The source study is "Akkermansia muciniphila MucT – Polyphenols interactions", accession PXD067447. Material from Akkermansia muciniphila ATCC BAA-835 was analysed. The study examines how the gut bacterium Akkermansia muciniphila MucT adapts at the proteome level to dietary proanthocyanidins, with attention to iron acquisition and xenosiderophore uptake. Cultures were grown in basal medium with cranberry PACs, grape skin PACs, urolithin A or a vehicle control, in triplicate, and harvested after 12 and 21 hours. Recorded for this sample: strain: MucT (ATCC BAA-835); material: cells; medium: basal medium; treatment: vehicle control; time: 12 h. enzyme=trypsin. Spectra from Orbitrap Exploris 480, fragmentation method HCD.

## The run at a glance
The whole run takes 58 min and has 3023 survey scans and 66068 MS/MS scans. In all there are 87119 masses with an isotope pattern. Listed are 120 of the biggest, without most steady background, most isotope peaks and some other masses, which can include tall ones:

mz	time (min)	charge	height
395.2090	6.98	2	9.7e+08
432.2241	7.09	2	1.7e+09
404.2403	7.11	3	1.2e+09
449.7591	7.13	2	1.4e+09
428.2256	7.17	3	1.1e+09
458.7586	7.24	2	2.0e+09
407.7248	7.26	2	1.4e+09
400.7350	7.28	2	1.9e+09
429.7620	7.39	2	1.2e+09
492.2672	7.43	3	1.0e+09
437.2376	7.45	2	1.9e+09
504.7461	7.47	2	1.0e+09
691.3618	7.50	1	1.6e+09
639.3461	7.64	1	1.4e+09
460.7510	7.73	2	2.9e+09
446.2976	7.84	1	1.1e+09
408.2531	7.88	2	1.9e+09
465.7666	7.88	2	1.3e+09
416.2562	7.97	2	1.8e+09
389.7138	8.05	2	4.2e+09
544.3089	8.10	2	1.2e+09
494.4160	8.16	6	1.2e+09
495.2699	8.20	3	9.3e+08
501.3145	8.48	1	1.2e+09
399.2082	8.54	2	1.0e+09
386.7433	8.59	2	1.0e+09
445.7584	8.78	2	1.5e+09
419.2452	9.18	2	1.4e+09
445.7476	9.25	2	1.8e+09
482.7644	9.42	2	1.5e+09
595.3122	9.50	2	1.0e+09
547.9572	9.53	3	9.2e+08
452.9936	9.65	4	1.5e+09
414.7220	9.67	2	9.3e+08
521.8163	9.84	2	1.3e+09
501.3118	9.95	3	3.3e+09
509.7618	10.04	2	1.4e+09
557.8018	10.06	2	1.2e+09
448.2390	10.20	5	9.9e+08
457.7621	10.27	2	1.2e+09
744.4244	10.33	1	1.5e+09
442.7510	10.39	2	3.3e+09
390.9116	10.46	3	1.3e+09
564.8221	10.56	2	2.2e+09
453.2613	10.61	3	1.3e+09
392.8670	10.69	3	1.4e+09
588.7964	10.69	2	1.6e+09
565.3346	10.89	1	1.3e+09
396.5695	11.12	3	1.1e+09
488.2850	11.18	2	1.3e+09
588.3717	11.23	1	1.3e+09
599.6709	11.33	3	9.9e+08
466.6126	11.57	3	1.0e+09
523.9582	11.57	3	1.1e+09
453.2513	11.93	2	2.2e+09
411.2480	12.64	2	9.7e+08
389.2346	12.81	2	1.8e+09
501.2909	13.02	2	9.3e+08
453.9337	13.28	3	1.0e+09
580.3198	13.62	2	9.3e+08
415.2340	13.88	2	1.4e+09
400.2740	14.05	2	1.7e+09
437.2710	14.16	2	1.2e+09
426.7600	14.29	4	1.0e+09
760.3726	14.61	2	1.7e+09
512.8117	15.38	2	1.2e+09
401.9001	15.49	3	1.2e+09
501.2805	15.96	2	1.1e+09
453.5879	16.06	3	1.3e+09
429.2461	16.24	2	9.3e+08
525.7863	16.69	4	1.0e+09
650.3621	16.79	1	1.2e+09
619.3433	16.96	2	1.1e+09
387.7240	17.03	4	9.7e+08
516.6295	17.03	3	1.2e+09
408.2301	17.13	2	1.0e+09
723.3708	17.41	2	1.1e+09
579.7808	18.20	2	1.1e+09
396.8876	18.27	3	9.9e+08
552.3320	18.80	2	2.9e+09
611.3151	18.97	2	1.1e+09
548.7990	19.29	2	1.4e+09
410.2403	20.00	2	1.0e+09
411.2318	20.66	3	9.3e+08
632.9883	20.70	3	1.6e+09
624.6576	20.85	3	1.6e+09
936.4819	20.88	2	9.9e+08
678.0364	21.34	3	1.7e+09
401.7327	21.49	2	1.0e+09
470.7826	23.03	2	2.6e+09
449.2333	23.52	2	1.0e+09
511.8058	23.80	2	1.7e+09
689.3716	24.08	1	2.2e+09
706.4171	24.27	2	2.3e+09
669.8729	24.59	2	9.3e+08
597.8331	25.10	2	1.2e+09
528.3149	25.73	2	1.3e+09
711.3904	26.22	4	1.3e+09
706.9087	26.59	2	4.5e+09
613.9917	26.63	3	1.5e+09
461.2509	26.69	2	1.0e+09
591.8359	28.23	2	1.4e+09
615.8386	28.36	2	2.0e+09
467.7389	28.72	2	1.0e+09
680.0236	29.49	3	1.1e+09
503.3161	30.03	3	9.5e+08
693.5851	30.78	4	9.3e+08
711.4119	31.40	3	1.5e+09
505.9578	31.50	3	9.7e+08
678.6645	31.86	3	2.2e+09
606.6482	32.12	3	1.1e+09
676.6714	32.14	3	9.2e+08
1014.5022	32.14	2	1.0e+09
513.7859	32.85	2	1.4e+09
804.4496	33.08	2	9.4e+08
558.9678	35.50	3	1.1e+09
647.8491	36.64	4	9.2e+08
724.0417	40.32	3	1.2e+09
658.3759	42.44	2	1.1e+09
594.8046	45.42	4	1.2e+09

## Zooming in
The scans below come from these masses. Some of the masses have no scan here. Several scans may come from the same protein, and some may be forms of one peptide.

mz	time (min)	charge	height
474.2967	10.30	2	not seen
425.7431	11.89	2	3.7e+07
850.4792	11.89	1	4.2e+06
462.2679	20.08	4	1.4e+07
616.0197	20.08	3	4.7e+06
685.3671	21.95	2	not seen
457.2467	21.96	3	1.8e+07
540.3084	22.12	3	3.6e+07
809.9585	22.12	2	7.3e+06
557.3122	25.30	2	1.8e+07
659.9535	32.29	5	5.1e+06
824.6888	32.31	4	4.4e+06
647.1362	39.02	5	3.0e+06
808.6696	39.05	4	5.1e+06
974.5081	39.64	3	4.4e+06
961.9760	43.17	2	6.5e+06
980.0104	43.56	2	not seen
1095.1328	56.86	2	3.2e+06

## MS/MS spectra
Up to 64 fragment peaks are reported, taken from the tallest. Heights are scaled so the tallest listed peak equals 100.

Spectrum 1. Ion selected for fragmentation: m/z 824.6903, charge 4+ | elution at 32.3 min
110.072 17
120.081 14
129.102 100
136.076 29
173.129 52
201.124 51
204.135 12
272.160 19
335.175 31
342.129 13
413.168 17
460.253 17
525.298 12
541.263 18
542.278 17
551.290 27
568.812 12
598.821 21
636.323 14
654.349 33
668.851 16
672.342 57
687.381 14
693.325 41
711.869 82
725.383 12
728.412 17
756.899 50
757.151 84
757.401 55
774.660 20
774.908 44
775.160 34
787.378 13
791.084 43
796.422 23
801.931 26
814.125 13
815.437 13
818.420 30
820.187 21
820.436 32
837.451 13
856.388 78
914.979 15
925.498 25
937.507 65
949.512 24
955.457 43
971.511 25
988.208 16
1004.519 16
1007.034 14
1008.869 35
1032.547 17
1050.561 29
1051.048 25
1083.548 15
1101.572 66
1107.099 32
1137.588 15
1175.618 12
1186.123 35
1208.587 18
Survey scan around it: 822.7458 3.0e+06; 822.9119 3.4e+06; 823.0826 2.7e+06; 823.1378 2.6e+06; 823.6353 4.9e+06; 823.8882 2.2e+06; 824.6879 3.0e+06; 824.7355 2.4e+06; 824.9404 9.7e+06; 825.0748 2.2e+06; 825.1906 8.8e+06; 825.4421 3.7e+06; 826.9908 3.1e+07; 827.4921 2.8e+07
Marked peaks:
- y2, 204.14
- y3, 335.18
- y7, 693.33
- y8, 856.39
- y9, 955.46
- y10, 1083.55
- y10++, 542.28
- y11++, 598.82
- y13++, 711.87
- y21++, 1137.59
- y22++, 1186.12
- y22+++, 791.08
- y28+++, 1008.87
- y28++++, 756.90
- y29+++, 1032.55
- y29++++, 774.66
- b2, 201.12
- b3, 272.16
- b9, 925.50
- b18++, 937.51
- b20++, 1050.56
- b21++, 1107.10
- b23+++, 814.13
- b27+++, 949.51
- y1-H2O, 129.10
- a2, 173.13
- parent-H2O++++, 820.19
- parent-NH3++++, 820.44
- internal-PED, 342.13
- internal-APED, 413.17
- internal-PEDAK, 541.26
- internal-PEDAKL, 654.35
- immonium Y, 136.08
- y28++++ 13C, 757.15
- y28++++ 13C2, 757.40
- y29++++ 13C, 774.91
- y29++++ 13C2, 775.16
Match: SIAPEDAKLPPALEIRGDPELKVYGSVDMGK, probable, 90%
Protein: Uncharacterized protein (Amuc_1828, B2UN35)

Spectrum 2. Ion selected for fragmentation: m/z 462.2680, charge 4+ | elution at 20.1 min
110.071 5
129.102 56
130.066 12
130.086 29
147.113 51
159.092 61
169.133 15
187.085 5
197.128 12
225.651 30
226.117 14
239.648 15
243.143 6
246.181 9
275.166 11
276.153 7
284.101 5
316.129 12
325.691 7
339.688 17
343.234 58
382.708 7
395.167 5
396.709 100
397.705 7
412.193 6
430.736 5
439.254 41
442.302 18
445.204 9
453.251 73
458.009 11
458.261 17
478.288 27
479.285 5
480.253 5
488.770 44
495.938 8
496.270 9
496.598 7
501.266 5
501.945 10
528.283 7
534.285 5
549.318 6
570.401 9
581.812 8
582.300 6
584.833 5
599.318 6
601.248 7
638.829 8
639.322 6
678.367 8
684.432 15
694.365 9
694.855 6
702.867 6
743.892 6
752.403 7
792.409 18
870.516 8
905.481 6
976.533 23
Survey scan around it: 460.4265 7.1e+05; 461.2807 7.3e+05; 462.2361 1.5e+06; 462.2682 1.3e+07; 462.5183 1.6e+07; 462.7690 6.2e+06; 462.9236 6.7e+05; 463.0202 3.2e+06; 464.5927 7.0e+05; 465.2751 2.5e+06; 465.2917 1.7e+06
Marked peaks:
- y1, 147.11
- y2, 246.18
- y3, 343.23
- y4, 442.30
- y5, 570.40
- y6, 684.43
- y7, 870.52
- b4, 478.29
- b4++, 239.65
- b5++, 275.17
- b6, 678.37
- b6++, 339.69
- b7, 792.41
- b7++, 396.71
- b8++, 453.25
- b9, 976.53
- b9++, 488.77
- b10++, 581.81
- b11++, 638.83
- b13+++, 501.95
- y1-H2O, 129.10
- y1-NH3, 130.09
- b9-NH3++, 480.25
- b12-NH3++, 694.37
- b13-NH3++, 743.89
- parent-NH3++++, 458.01
- internal-VP-CO, 169.13
- internal-VP, 197.13
- internal-NK, 243.14
- immonium H, 110.07
- immonium W, 159.09
- parent-NH3++++ 13C, 458.26
Match: ARIHAENLAWNKVPVK, secure, 99%
Protein: Uncharacterized protein (Amuc_1828, B2UN35)

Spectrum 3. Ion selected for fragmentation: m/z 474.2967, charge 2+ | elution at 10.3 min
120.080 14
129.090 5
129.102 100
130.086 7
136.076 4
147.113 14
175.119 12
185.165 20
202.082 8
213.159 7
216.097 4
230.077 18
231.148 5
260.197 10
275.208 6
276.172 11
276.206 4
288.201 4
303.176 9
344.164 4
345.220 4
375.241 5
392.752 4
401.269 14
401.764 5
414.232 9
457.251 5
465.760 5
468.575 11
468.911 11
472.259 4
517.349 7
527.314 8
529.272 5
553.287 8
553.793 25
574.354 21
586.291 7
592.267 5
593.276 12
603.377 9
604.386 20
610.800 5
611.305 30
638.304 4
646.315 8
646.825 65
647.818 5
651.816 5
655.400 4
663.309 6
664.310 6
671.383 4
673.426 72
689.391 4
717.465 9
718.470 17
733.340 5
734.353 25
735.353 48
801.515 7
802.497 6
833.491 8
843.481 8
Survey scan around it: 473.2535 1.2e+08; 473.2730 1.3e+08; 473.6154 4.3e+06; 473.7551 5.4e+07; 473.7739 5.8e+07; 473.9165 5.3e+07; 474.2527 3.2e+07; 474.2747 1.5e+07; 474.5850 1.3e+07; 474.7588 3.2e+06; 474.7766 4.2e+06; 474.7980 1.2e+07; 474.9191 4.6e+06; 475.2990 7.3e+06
Marked peaks: none made
Match: no peptide assigned

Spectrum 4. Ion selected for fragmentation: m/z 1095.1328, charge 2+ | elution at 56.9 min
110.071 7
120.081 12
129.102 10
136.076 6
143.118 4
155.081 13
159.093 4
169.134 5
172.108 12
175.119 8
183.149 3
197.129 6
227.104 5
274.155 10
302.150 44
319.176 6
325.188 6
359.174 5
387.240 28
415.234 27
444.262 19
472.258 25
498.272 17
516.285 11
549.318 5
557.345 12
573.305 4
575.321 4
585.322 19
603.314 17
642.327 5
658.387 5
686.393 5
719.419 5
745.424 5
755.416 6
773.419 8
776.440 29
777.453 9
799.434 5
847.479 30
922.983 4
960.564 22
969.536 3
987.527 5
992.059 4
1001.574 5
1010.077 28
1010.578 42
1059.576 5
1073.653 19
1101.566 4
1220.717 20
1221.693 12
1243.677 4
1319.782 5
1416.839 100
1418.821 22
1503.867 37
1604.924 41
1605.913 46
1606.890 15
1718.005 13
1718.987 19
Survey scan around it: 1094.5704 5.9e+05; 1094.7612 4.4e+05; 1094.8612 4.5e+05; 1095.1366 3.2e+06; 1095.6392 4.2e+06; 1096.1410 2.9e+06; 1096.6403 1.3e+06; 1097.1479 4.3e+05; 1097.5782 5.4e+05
Marked peaks:
- y1, 175.12
- y4, 549.32
- y6, 719.42
- y7, 776.44
- y8, 847.48
- y9, 960.56
- y10, 1073.65
- y11, 1220.72
- y12, 1319.78
- y13, 1416.84
- y14, 1503.87
- y15, 1604.92
- y16, 1718.01
- y19++, 1010.08
- b4, 325.19
- b5, 472.26
- b7, 686.39
- b8, 773.42
- b10, 969.54
- y19-NH3++, 1001.57
- b8-H2O, 755.42
- a2, 143.12
- a5, 444.26
- a8, 745.42
- internal-PG, 155.08
- internal-PV-CO, 169.13
- internal-PV, 197.13
- internal-PGF, 302.15
- internal-LPGF, 415.23
- internal-PGFIT, 516.29
- internal-PGFITS, 603.31
- immonium F, 120.08
- y19++ 13C, 1010.58
Match: GLPGFITSPVFLLAGGLFQVR, secure, 99%
Protein: Uncharacterized protein (Amuc_1828, B2UN35)

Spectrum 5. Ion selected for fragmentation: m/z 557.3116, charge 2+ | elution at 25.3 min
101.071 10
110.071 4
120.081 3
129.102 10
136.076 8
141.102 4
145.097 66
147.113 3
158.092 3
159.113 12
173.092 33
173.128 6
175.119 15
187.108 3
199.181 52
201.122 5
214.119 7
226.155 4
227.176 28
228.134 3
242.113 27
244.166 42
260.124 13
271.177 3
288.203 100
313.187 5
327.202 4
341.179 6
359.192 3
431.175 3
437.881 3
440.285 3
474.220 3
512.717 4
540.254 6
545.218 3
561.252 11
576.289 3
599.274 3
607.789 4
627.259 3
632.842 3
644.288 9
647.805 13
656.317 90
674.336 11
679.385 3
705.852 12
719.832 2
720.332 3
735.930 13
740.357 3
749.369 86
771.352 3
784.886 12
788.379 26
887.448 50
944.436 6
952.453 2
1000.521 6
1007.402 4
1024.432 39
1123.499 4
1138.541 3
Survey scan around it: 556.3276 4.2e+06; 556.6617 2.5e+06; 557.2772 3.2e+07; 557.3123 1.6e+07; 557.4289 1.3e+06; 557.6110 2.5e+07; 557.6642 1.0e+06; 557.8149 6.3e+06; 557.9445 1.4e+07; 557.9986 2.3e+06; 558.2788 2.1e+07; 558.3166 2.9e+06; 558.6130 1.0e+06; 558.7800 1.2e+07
Marked peaks:
- y1, 147.11
- y2, 244.17
- y3, 359.19
- y4, 474.22
- y5, 561.25
- y6, 674.34
- y7, 788.38
- y8, 887.45
- b2, 227.18
- b4, 440.29
- y1-H2O, 129.10
- y2-H2O, 226.16
- y3-H2O, 341.18
- y7-NH3, 771.35
- a2, 199.18
- internal-IVN, 327.20
- internal-LSDD, 431.18
Match: LIVNLSDDPK, secure, 99%
Protein: Uncharacterized protein (Amuc_1828, B2UN35)

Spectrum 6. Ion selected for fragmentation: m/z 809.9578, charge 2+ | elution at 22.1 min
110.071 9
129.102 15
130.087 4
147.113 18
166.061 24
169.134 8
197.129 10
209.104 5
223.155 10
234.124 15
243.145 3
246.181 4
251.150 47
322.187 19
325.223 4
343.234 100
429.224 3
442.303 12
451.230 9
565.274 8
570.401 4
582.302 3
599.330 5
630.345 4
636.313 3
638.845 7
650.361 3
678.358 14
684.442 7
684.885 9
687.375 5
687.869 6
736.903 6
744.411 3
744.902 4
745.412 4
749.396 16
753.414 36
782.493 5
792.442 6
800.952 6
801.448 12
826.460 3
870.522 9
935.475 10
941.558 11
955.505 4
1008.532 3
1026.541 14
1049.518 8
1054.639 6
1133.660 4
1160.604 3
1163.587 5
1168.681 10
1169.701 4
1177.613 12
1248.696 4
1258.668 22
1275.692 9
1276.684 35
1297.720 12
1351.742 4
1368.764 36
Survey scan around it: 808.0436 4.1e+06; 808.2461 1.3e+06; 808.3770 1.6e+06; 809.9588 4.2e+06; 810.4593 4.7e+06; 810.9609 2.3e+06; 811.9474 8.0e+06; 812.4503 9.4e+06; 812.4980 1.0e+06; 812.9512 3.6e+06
Relative to scan 2, this peptide measures about 227.14 Da lighter. The peaks in common include that scan's y1, y2, y3, y4, y5, y6 and y7. Shifted by that mass: that scan's b4 to 251.15 (b2 here), b6 to 451.23 (b4 here), b7 to 565.27 (b5 here), b9 to 749.40 (b7 here).
Marked peaks:
- y1, 147.11
- y2, 246.18
- y3, 343.23
- y4, 442.30
- y5, 570.40
- y6, 684.44
- y7, 870.52
- y8, 941.56
- y9, 1054.64
- y10, 1168.68
- y11, 1297.72
- y12, 1368.76
- y12++, 684.89
- y13++, 753.41
- b2, 251.15
- b3, 322.19
- b4, 451.23
- b5, 565.27
- b6, 678.36
- b7, 749.40
- b8, 935.48
- b9, 1049.52
- b10, 1177.61
- b11, 1276.68
- b11++, 638.85
- b12++, 687.38
- b13++, 736.90
- y1-H2O, 129.10
- y1-NH3, 130.09
- y3-H2O, 325.22
- y12-NH3, 1351.74
- y13-H2O++, 744.41
- y13-NH3++, 744.90
- b11-H2O, 1258.67
- a2, 223.16
- a6, 650.36
- parent-H2O++, 800.95
- parent-NH3++, 801.45
- internal-VP-CO, 169.13
- internal-VP, 197.13
- internal-HA, 209.10
- internal-NK, 243.15
- internal-WNK, 429.22
- immonium H, 110.07
Match: IHAENLAWNKVPVK, secure, 99%
Protein: Uncharacterized protein (Amuc_1828, B2UN35)

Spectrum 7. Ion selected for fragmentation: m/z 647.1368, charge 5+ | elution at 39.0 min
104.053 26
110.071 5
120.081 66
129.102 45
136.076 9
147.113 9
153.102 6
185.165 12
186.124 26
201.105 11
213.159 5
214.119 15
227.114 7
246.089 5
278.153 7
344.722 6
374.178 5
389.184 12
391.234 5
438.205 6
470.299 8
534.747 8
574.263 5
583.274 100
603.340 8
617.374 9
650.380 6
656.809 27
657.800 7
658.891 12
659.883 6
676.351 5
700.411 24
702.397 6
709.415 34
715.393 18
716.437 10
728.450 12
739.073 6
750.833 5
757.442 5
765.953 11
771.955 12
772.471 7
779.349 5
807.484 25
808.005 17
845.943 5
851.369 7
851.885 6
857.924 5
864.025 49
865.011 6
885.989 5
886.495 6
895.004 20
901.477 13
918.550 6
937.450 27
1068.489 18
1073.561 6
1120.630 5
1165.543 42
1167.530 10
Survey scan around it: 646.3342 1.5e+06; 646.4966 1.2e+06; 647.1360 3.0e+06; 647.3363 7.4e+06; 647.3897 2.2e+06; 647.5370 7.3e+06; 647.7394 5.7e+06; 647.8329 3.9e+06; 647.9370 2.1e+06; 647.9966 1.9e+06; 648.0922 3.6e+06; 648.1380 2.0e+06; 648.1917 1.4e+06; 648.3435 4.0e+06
Marked peaks:
- y1, 147.11
- y2, 278.15
- y3, 391.23
- y5, 650.38
- y8, 937.45
- y9, 1068.49
- y9++, 534.75
- y10, 1165.54
- y10++, 583.27
- y10+++, 389.18
- y11++, 656.81
- y11+++, 438.21
- y13++, 750.83
- y14++, 779.35
- y16++, 851.37
- b2, 213.16
- b4, 470.30
- b5, 617.37
- b6, 716.44
- b11++, 658.89
- b12++, 709.42
- b13++, 765.95
- b17++, 895.00
- y1-H2O, 129.10
- y10-H2O++, 574.26
- b12-H2O++, 700.41
- b13-NH3++, 757.44
- b17-H2O++, 885.99
- b17-NH3++, 886.50
- a2, 185.17
- internal-GGM, 246.09
- immonium M, 104.05
- immonium F, 120.08
Match: VLKEFVFTRPVTLSGGGMFPMGDDMKLMK, secure, 99%
Protein: Uncharacterized protein (Amuc_1828, B2UN35)

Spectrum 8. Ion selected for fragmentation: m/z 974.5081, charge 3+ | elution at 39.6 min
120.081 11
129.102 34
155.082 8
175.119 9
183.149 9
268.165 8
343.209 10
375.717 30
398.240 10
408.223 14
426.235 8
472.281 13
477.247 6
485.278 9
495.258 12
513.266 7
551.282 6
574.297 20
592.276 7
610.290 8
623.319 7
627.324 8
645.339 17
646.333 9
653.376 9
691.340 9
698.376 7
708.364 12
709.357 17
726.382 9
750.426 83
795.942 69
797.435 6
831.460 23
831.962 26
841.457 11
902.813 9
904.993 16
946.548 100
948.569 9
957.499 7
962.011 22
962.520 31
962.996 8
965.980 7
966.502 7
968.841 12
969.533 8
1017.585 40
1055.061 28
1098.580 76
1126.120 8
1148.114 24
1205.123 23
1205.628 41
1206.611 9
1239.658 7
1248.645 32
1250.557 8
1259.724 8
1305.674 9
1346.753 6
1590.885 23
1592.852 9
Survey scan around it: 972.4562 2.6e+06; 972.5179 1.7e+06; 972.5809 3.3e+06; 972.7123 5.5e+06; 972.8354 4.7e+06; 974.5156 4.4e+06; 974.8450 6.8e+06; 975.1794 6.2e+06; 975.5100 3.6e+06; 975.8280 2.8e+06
Marked peaks:
- y1, 175.12
- y3, 343.21
- y7, 653.38
- y8, 750.43
- y8++, 375.72
- y10, 946.55
- y11, 1017.59
- y14, 1259.72
- y15, 1346.75
- y17, 1590.89
- y17++, 795.94
- y18++, 831.46
- y19++, 904.99
- y20++, 962.01
- y21++, 1055.06
- y22++, 1098.58
- y23++, 1148.11
- y24++, 1205.12
- y25++, 1248.65
- y27+++, 902.81
- b5, 426.24
- b6, 513.27
- b8, 726.38
- b5-H2O, 408.22
- b6-H2O, 495.26
- b8-H2O, 708.36
- b8-NH3, 709.36
- a5, 398.24
- internal-GP, 155.08
- internal-GPL, 268.17
- internal-PFSGGK, 574.30
- immonium F, 120.08
- y18++ 13C, 831.96
- y20++ 13C, 962.52
- y24++ 13C, 1205.63
Match: GTGPLSNVSWNFAPFSGGKAPVPPAAAPAR, secure, 99%
Protein: Uncharacterized protein (Amuc_1828, B2UN35)

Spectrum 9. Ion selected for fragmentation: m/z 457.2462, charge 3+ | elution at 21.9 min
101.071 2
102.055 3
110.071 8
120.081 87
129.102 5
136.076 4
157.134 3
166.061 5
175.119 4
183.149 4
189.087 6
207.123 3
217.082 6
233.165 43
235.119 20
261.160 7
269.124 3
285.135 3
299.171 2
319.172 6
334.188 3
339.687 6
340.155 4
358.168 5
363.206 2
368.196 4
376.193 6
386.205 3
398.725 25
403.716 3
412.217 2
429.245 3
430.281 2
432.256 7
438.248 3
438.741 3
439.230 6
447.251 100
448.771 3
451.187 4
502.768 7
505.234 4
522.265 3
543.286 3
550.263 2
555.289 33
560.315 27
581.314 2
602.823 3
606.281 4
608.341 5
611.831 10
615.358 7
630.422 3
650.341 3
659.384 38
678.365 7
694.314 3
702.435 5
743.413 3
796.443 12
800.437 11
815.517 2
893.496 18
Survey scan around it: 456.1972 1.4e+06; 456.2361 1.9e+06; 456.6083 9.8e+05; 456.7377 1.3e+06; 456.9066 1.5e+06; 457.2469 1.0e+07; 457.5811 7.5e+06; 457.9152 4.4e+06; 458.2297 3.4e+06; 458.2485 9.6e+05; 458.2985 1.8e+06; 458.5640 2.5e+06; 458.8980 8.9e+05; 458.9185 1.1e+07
Marked peaks:
- y1, 175.12
- y3, 319.17
- y4, 432.26
- y5, 560.32
- y6, 659.38
- y7, 796.44
- y7++, 398.73
- y8, 893.50
- y8++, 447.25
- y10++, 555.29
- y11++, 611.83
- b2, 261.16
- y5-NH3, 543.29
- y8-H2O++, 438.25
- y8-NH3++, 438.74
- y9-H2O++, 502.77
- y11-H2O++, 602.82
- a2, 233.17
- internal-SE-CO, 189.09
- internal-PH-CO, 207.12
- internal-SE, 217.08
- internal-PH, 235.12
- internal-PHV, 334.19
- internal-QISG, 386.21
- immonium Q, 101.07
- immonium E, 102.06
- immonium H, 110.07
- immonium F, 120.08
Match: FLSEPHVQISGR, uncertain, 50%; alternatively FLSEPHVQLSGR, uncertain, 50%
Protein: Uncharacterized protein (Amuc_1828, B2UN35)

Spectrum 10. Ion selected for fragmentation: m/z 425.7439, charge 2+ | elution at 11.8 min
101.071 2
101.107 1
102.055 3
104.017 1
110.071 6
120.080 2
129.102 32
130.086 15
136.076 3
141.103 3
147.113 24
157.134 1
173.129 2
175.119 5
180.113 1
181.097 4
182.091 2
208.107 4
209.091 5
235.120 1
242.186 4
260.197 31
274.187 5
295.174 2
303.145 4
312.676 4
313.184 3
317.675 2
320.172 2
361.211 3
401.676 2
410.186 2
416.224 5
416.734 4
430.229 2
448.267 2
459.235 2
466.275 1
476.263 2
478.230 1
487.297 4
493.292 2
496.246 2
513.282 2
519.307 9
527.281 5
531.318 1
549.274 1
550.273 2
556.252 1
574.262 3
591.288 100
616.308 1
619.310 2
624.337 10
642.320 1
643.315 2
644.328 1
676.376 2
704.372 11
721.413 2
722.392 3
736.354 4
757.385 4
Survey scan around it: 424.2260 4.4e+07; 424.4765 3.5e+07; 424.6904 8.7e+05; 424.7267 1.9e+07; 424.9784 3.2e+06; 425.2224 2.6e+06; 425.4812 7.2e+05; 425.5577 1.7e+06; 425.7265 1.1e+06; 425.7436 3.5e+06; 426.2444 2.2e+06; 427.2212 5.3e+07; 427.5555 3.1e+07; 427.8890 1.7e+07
Marked peaks:
- y1, 147.11
- y2, 260.20
- y5, 531.32
- b2, 320.17
- b4, 476.26
- b5, 591.29
- b6, 704.37
- y1-H2O, 129.10
- y1-NH3, 130.09
- y2-H2O, 242.19
- b2-NH3, 303.15
- b4-NH3, 459.24
- b5-NH3, 574.26
- a4, 448.27
- a6, 676.38
- parent-H2O++, 416.73
- immonium K, 101.11
- immonium Y, 136.08
Match: YRGVDLK, probable, 90%
Protein: Uncharacterized protein (Amuc_1828, B2UN35)

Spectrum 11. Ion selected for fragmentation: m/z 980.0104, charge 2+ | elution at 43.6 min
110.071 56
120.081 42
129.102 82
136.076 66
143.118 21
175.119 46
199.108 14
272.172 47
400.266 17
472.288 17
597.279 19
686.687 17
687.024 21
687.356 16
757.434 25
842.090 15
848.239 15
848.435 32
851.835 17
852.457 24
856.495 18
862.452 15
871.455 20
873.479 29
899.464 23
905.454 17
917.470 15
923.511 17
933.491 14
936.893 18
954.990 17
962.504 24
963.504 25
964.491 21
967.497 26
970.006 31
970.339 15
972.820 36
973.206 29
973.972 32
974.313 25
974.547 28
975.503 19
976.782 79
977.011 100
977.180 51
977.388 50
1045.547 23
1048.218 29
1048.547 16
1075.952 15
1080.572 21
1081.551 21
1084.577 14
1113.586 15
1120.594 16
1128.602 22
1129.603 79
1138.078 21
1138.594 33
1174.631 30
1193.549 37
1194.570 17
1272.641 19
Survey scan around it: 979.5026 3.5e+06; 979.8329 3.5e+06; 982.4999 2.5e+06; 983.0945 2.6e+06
Marked peaks: none made
Match: none found

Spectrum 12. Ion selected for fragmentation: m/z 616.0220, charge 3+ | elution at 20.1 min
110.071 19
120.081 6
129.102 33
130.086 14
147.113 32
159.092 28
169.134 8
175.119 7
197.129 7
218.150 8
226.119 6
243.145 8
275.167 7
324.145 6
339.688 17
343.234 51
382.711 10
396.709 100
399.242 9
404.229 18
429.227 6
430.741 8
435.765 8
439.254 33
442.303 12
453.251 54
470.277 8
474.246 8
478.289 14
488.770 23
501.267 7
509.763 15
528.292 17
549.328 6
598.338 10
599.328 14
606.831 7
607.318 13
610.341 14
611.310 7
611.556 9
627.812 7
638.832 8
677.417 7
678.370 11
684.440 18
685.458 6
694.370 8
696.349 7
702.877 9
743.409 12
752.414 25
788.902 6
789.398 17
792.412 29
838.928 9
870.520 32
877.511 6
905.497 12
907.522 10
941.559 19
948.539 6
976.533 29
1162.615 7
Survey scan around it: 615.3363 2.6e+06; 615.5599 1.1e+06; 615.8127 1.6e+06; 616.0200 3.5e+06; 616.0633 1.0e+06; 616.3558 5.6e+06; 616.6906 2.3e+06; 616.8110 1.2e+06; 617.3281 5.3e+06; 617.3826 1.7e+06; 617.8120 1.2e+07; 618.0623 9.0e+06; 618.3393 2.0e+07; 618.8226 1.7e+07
Same neutral mass as scan 2, at another charge and at about the same time. Recurring here: that scan's b9, b9++, b11++, y1, y3, y4, y6 and y7.
Marked peaks:
- y1, 147.11
- y3, 343.23
- y4, 442.30
- y6, 684.44
- y7, 870.52
- y7++, 435.77
- y8, 941.56
- b4, 478.29
- b5, 549.33
- b5++, 275.17
- b6, 678.37
- b6++, 339.69
- b7, 792.41
- b7++, 396.71
- b8, 905.50
- b8++, 453.25
- b9, 976.53
- b9++, 488.77
- b10, 1162.62
- b11++, 638.83
- b12++, 702.88
- b13++, 752.41
- y1-H2O, 129.10
- y1-NH3, 130.09
- b12-NH3++, 694.37
- b13-H2O++, 743.41
- a9, 948.54
- parent-NH3+++, 610.34
- internal-VP-CO, 169.13
- internal-VP, 197.13
- internal-NK, 243.15
- internal-WNK, 429.23
- internal-WNKV, 528.29
- immonium H, 110.07
- immonium W, 159.09
Match: ARIHAENLAWNKVPVK, secure, 99%
Protein: Uncharacterized protein (Amuc_1828, B2UN35)

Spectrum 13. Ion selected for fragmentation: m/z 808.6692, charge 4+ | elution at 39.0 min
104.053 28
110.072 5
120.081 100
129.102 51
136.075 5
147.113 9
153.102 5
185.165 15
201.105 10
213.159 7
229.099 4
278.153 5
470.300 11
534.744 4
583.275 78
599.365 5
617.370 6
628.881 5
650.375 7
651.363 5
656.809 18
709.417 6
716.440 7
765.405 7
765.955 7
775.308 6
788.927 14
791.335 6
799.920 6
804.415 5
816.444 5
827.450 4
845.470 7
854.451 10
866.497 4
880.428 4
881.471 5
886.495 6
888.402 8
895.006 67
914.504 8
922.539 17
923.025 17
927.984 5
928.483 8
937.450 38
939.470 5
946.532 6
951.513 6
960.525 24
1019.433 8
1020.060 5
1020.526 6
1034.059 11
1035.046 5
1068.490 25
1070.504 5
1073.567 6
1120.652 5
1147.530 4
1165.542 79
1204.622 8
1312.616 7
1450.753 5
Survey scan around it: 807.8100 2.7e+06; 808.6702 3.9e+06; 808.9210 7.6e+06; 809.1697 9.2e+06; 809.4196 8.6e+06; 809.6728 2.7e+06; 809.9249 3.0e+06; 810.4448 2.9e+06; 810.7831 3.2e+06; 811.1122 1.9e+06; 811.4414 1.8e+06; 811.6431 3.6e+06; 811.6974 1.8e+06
Same neutral mass as scan 7, in a different charge state and at about the same time. Recurring here: scan 7's y2, y5, y8, y9, y9++, y10, y10++ and y11++.
Marked peaks:
- y1, 147.11
- y2, 278.15
- y5, 650.38
- y6, 765.41
- y7, 880.43
- y8, 937.45
- y9, 1068.49
- y9++, 534.74
- y10, 1165.54
- y10++, 583.28
- y11, 1312.62
- y11++, 656.81
- b2, 213.16
- b4, 470.30
- b5, 617.37
- b6, 716.44
- b9, 1120.65
- b12++, 709.42
- b13++, 765.96
- b16++, 866.50
- b17++, 895.01
- b18++, 960.53
- b19++, 1034.06
- y1-H2O, 129.10
- y10-H2O, 1147.53
- b8-H2O, 946.53
- b17-NH3++, 886.50
- b18-H2O++, 951.51
- a2, 185.17
- parent-NH3++++, 804.42
- internal-PM-CO, 201.11
- internal-PM, 229.10
- immonium M, 104.05
- immonium F, 120.08
Match: VLKEFVFTRPVTLSGGGMFPMGDDMKLMK, secure, 99%
Protein: Uncharacterized protein (Amuc_1828, B2UN35)

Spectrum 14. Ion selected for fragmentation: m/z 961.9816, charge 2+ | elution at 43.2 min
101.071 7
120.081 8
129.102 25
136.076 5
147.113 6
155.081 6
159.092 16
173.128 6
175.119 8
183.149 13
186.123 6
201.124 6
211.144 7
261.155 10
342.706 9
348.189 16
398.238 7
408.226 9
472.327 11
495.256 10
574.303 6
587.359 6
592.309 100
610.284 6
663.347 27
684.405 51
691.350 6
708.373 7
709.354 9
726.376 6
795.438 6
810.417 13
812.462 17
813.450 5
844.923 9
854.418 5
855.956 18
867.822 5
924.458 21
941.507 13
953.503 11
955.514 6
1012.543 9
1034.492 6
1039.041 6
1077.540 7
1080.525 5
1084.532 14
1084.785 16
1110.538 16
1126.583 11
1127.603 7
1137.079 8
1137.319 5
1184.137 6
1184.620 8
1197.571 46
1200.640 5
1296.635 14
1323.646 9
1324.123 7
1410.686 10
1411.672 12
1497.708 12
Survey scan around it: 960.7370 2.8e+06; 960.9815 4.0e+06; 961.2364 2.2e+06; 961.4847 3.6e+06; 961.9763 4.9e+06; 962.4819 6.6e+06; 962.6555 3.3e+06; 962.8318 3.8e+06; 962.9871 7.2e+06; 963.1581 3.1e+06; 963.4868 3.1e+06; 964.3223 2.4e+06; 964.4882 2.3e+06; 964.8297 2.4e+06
Marked peaks:
- y1, 147.11
- y3, 261.16
- y4, 348.19
- y5, 495.26
- y6, 592.31
- y7, 663.35
- y8, 810.42
- y9, 924.46
- y10, 1110.54
- y11, 1197.57
- y12, 1296.64
- y13, 1410.69
- y14, 1497.71
- y16++, 854.42
- b8, 726.38
- y1-H2O, 129.10
- y2-H2O, 186.12
- y6-H2O, 574.30
- b5-H2O, 408.23
- b7-NH3, 610.28
- b8-H2O, 708.37
- b8-NH3, 709.35
- b14-NH3, 1411.67
- internal-GP, 155.08
- internal-LS-CO, 173.13
- internal-PL-CO, 183.15
- internal-LS, 201.12
- internal-PL, 211.14
- immonium F, 120.08
- immonium W, 159.09
Match: GTGPLSNVSWNFAPFSGGK, probable, 90%
Protein: Uncharacterized protein (Amuc_1828, B2UN35)

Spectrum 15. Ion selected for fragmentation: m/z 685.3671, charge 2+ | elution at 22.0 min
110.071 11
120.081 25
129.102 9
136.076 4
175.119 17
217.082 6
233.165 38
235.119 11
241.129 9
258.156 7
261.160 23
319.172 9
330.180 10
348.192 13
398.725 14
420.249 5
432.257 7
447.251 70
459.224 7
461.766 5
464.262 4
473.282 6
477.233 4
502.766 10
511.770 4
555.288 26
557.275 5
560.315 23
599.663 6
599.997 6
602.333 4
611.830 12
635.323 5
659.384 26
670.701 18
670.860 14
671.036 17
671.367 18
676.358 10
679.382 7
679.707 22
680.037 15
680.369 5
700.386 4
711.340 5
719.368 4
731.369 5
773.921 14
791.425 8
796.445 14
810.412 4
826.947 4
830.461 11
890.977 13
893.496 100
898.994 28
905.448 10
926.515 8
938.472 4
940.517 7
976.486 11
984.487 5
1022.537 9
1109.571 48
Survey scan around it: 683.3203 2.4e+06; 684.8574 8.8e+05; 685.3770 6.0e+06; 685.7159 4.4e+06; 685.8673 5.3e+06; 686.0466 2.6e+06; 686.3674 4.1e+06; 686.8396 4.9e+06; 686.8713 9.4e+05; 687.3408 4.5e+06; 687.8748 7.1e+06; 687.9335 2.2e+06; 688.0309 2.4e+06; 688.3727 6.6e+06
Marked peaks:
- y1, 175.12
- y3, 319.17
- y4, 432.26
- y5, 560.32
- y6, 659.38
- y7, 796.45
- y7++, 398.73
- y8, 893.50
- y8++, 447.25
- y9, 1022.54
- y9++, 511.77
- y10, 1109.57
- y10++, 555.29
- y11++, 611.83
- b2, 261.16
- b3, 348.19
- b4, 477.23
- b6, 711.34
- b7, 810.41
- b8, 938.47
- y9-H2O++, 502.77
- b3-H2O, 330.18
- b4-H2O, 459.22
- a2, 233.17
- parent-H2O++, 676.36
- internal-SE, 217.08
- internal-PH, 235.12
- immonium H, 110.07
- immonium F, 120.08
Match: FLSEPHVQISGR, uncertain, 50%; alternatively FLSEPHVQLSGR, uncertain, 50%
Protein: Uncharacterized protein (Amuc_1828, B2UN35)

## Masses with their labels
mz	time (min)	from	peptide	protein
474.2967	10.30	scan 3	unlabelled	-
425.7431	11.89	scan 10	YRGVDLK	Uncharacterized protein (B2UN35)
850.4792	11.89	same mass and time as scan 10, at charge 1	YRGVDLK	Uncharacterized protein (B2UN35)
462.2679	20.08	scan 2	ARIHAENLAWNKVPVK	Uncharacterized protein (B2UN35)
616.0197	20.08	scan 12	ARIHAENLAWNKVPVK	Uncharacterized protein (B2UN35)
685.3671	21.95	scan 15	FLSEPHVQISGR (I or L uncertain)	Uncharacterized protein (B2UN35)
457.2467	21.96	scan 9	FLSEPHVQISGR (I or L uncertain)	Uncharacterized protein (B2UN35)
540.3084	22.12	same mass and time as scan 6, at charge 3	IHAENLAWNKVPVK	Uncharacterized protein (B2UN35)
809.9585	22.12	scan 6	IHAENLAWNKVPVK	Uncharacterized protein (B2UN35)
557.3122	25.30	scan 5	LIVNLSDDPK	Uncharacterized protein (B2UN35)
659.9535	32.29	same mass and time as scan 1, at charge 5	SIAPEDAKLPPALEIRGDPELKVYGSVDMGK	Uncharacterized protein (B2UN35)
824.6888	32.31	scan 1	SIAPEDAKLPPALEIRGDPELKVYGSVDMGK	Uncharacterized protein (B2UN35)
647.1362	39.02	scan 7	VLKEFVFTRPVTLSGGGMFPMGDDMKLMK	Uncharacterized protein (B2UN35)
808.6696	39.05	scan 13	VLKEFVFTRPVTLSGGGMFPMGDDMKLMK	Uncharacterized protein (B2UN35)
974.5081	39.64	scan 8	GTGPLSNVSWNFAPFSGGKAPVPPAAAPAR	Uncharacterized protein (B2UN35)
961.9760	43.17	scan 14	GTGPLSNVSWNFAPFSGGK	Uncharacterized protein (B2UN35)
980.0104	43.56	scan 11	unlabelled	-
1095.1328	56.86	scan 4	GLPGFITSPVFLLAGGLFQVR	Uncharacterized protein (B2UN35)

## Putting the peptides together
- Scans 1, 2, 4, 5, 6, 7, 8, 9, 10, 12, 13, 14 and 15: 10 peptides of Uncharacterized protein (Amuc_1828, B2UN35). These scans cover residues 211-220, 313-324, 413-443, 565-580, 686-692, 773-801 and 1001-1051 of its 1053 residues.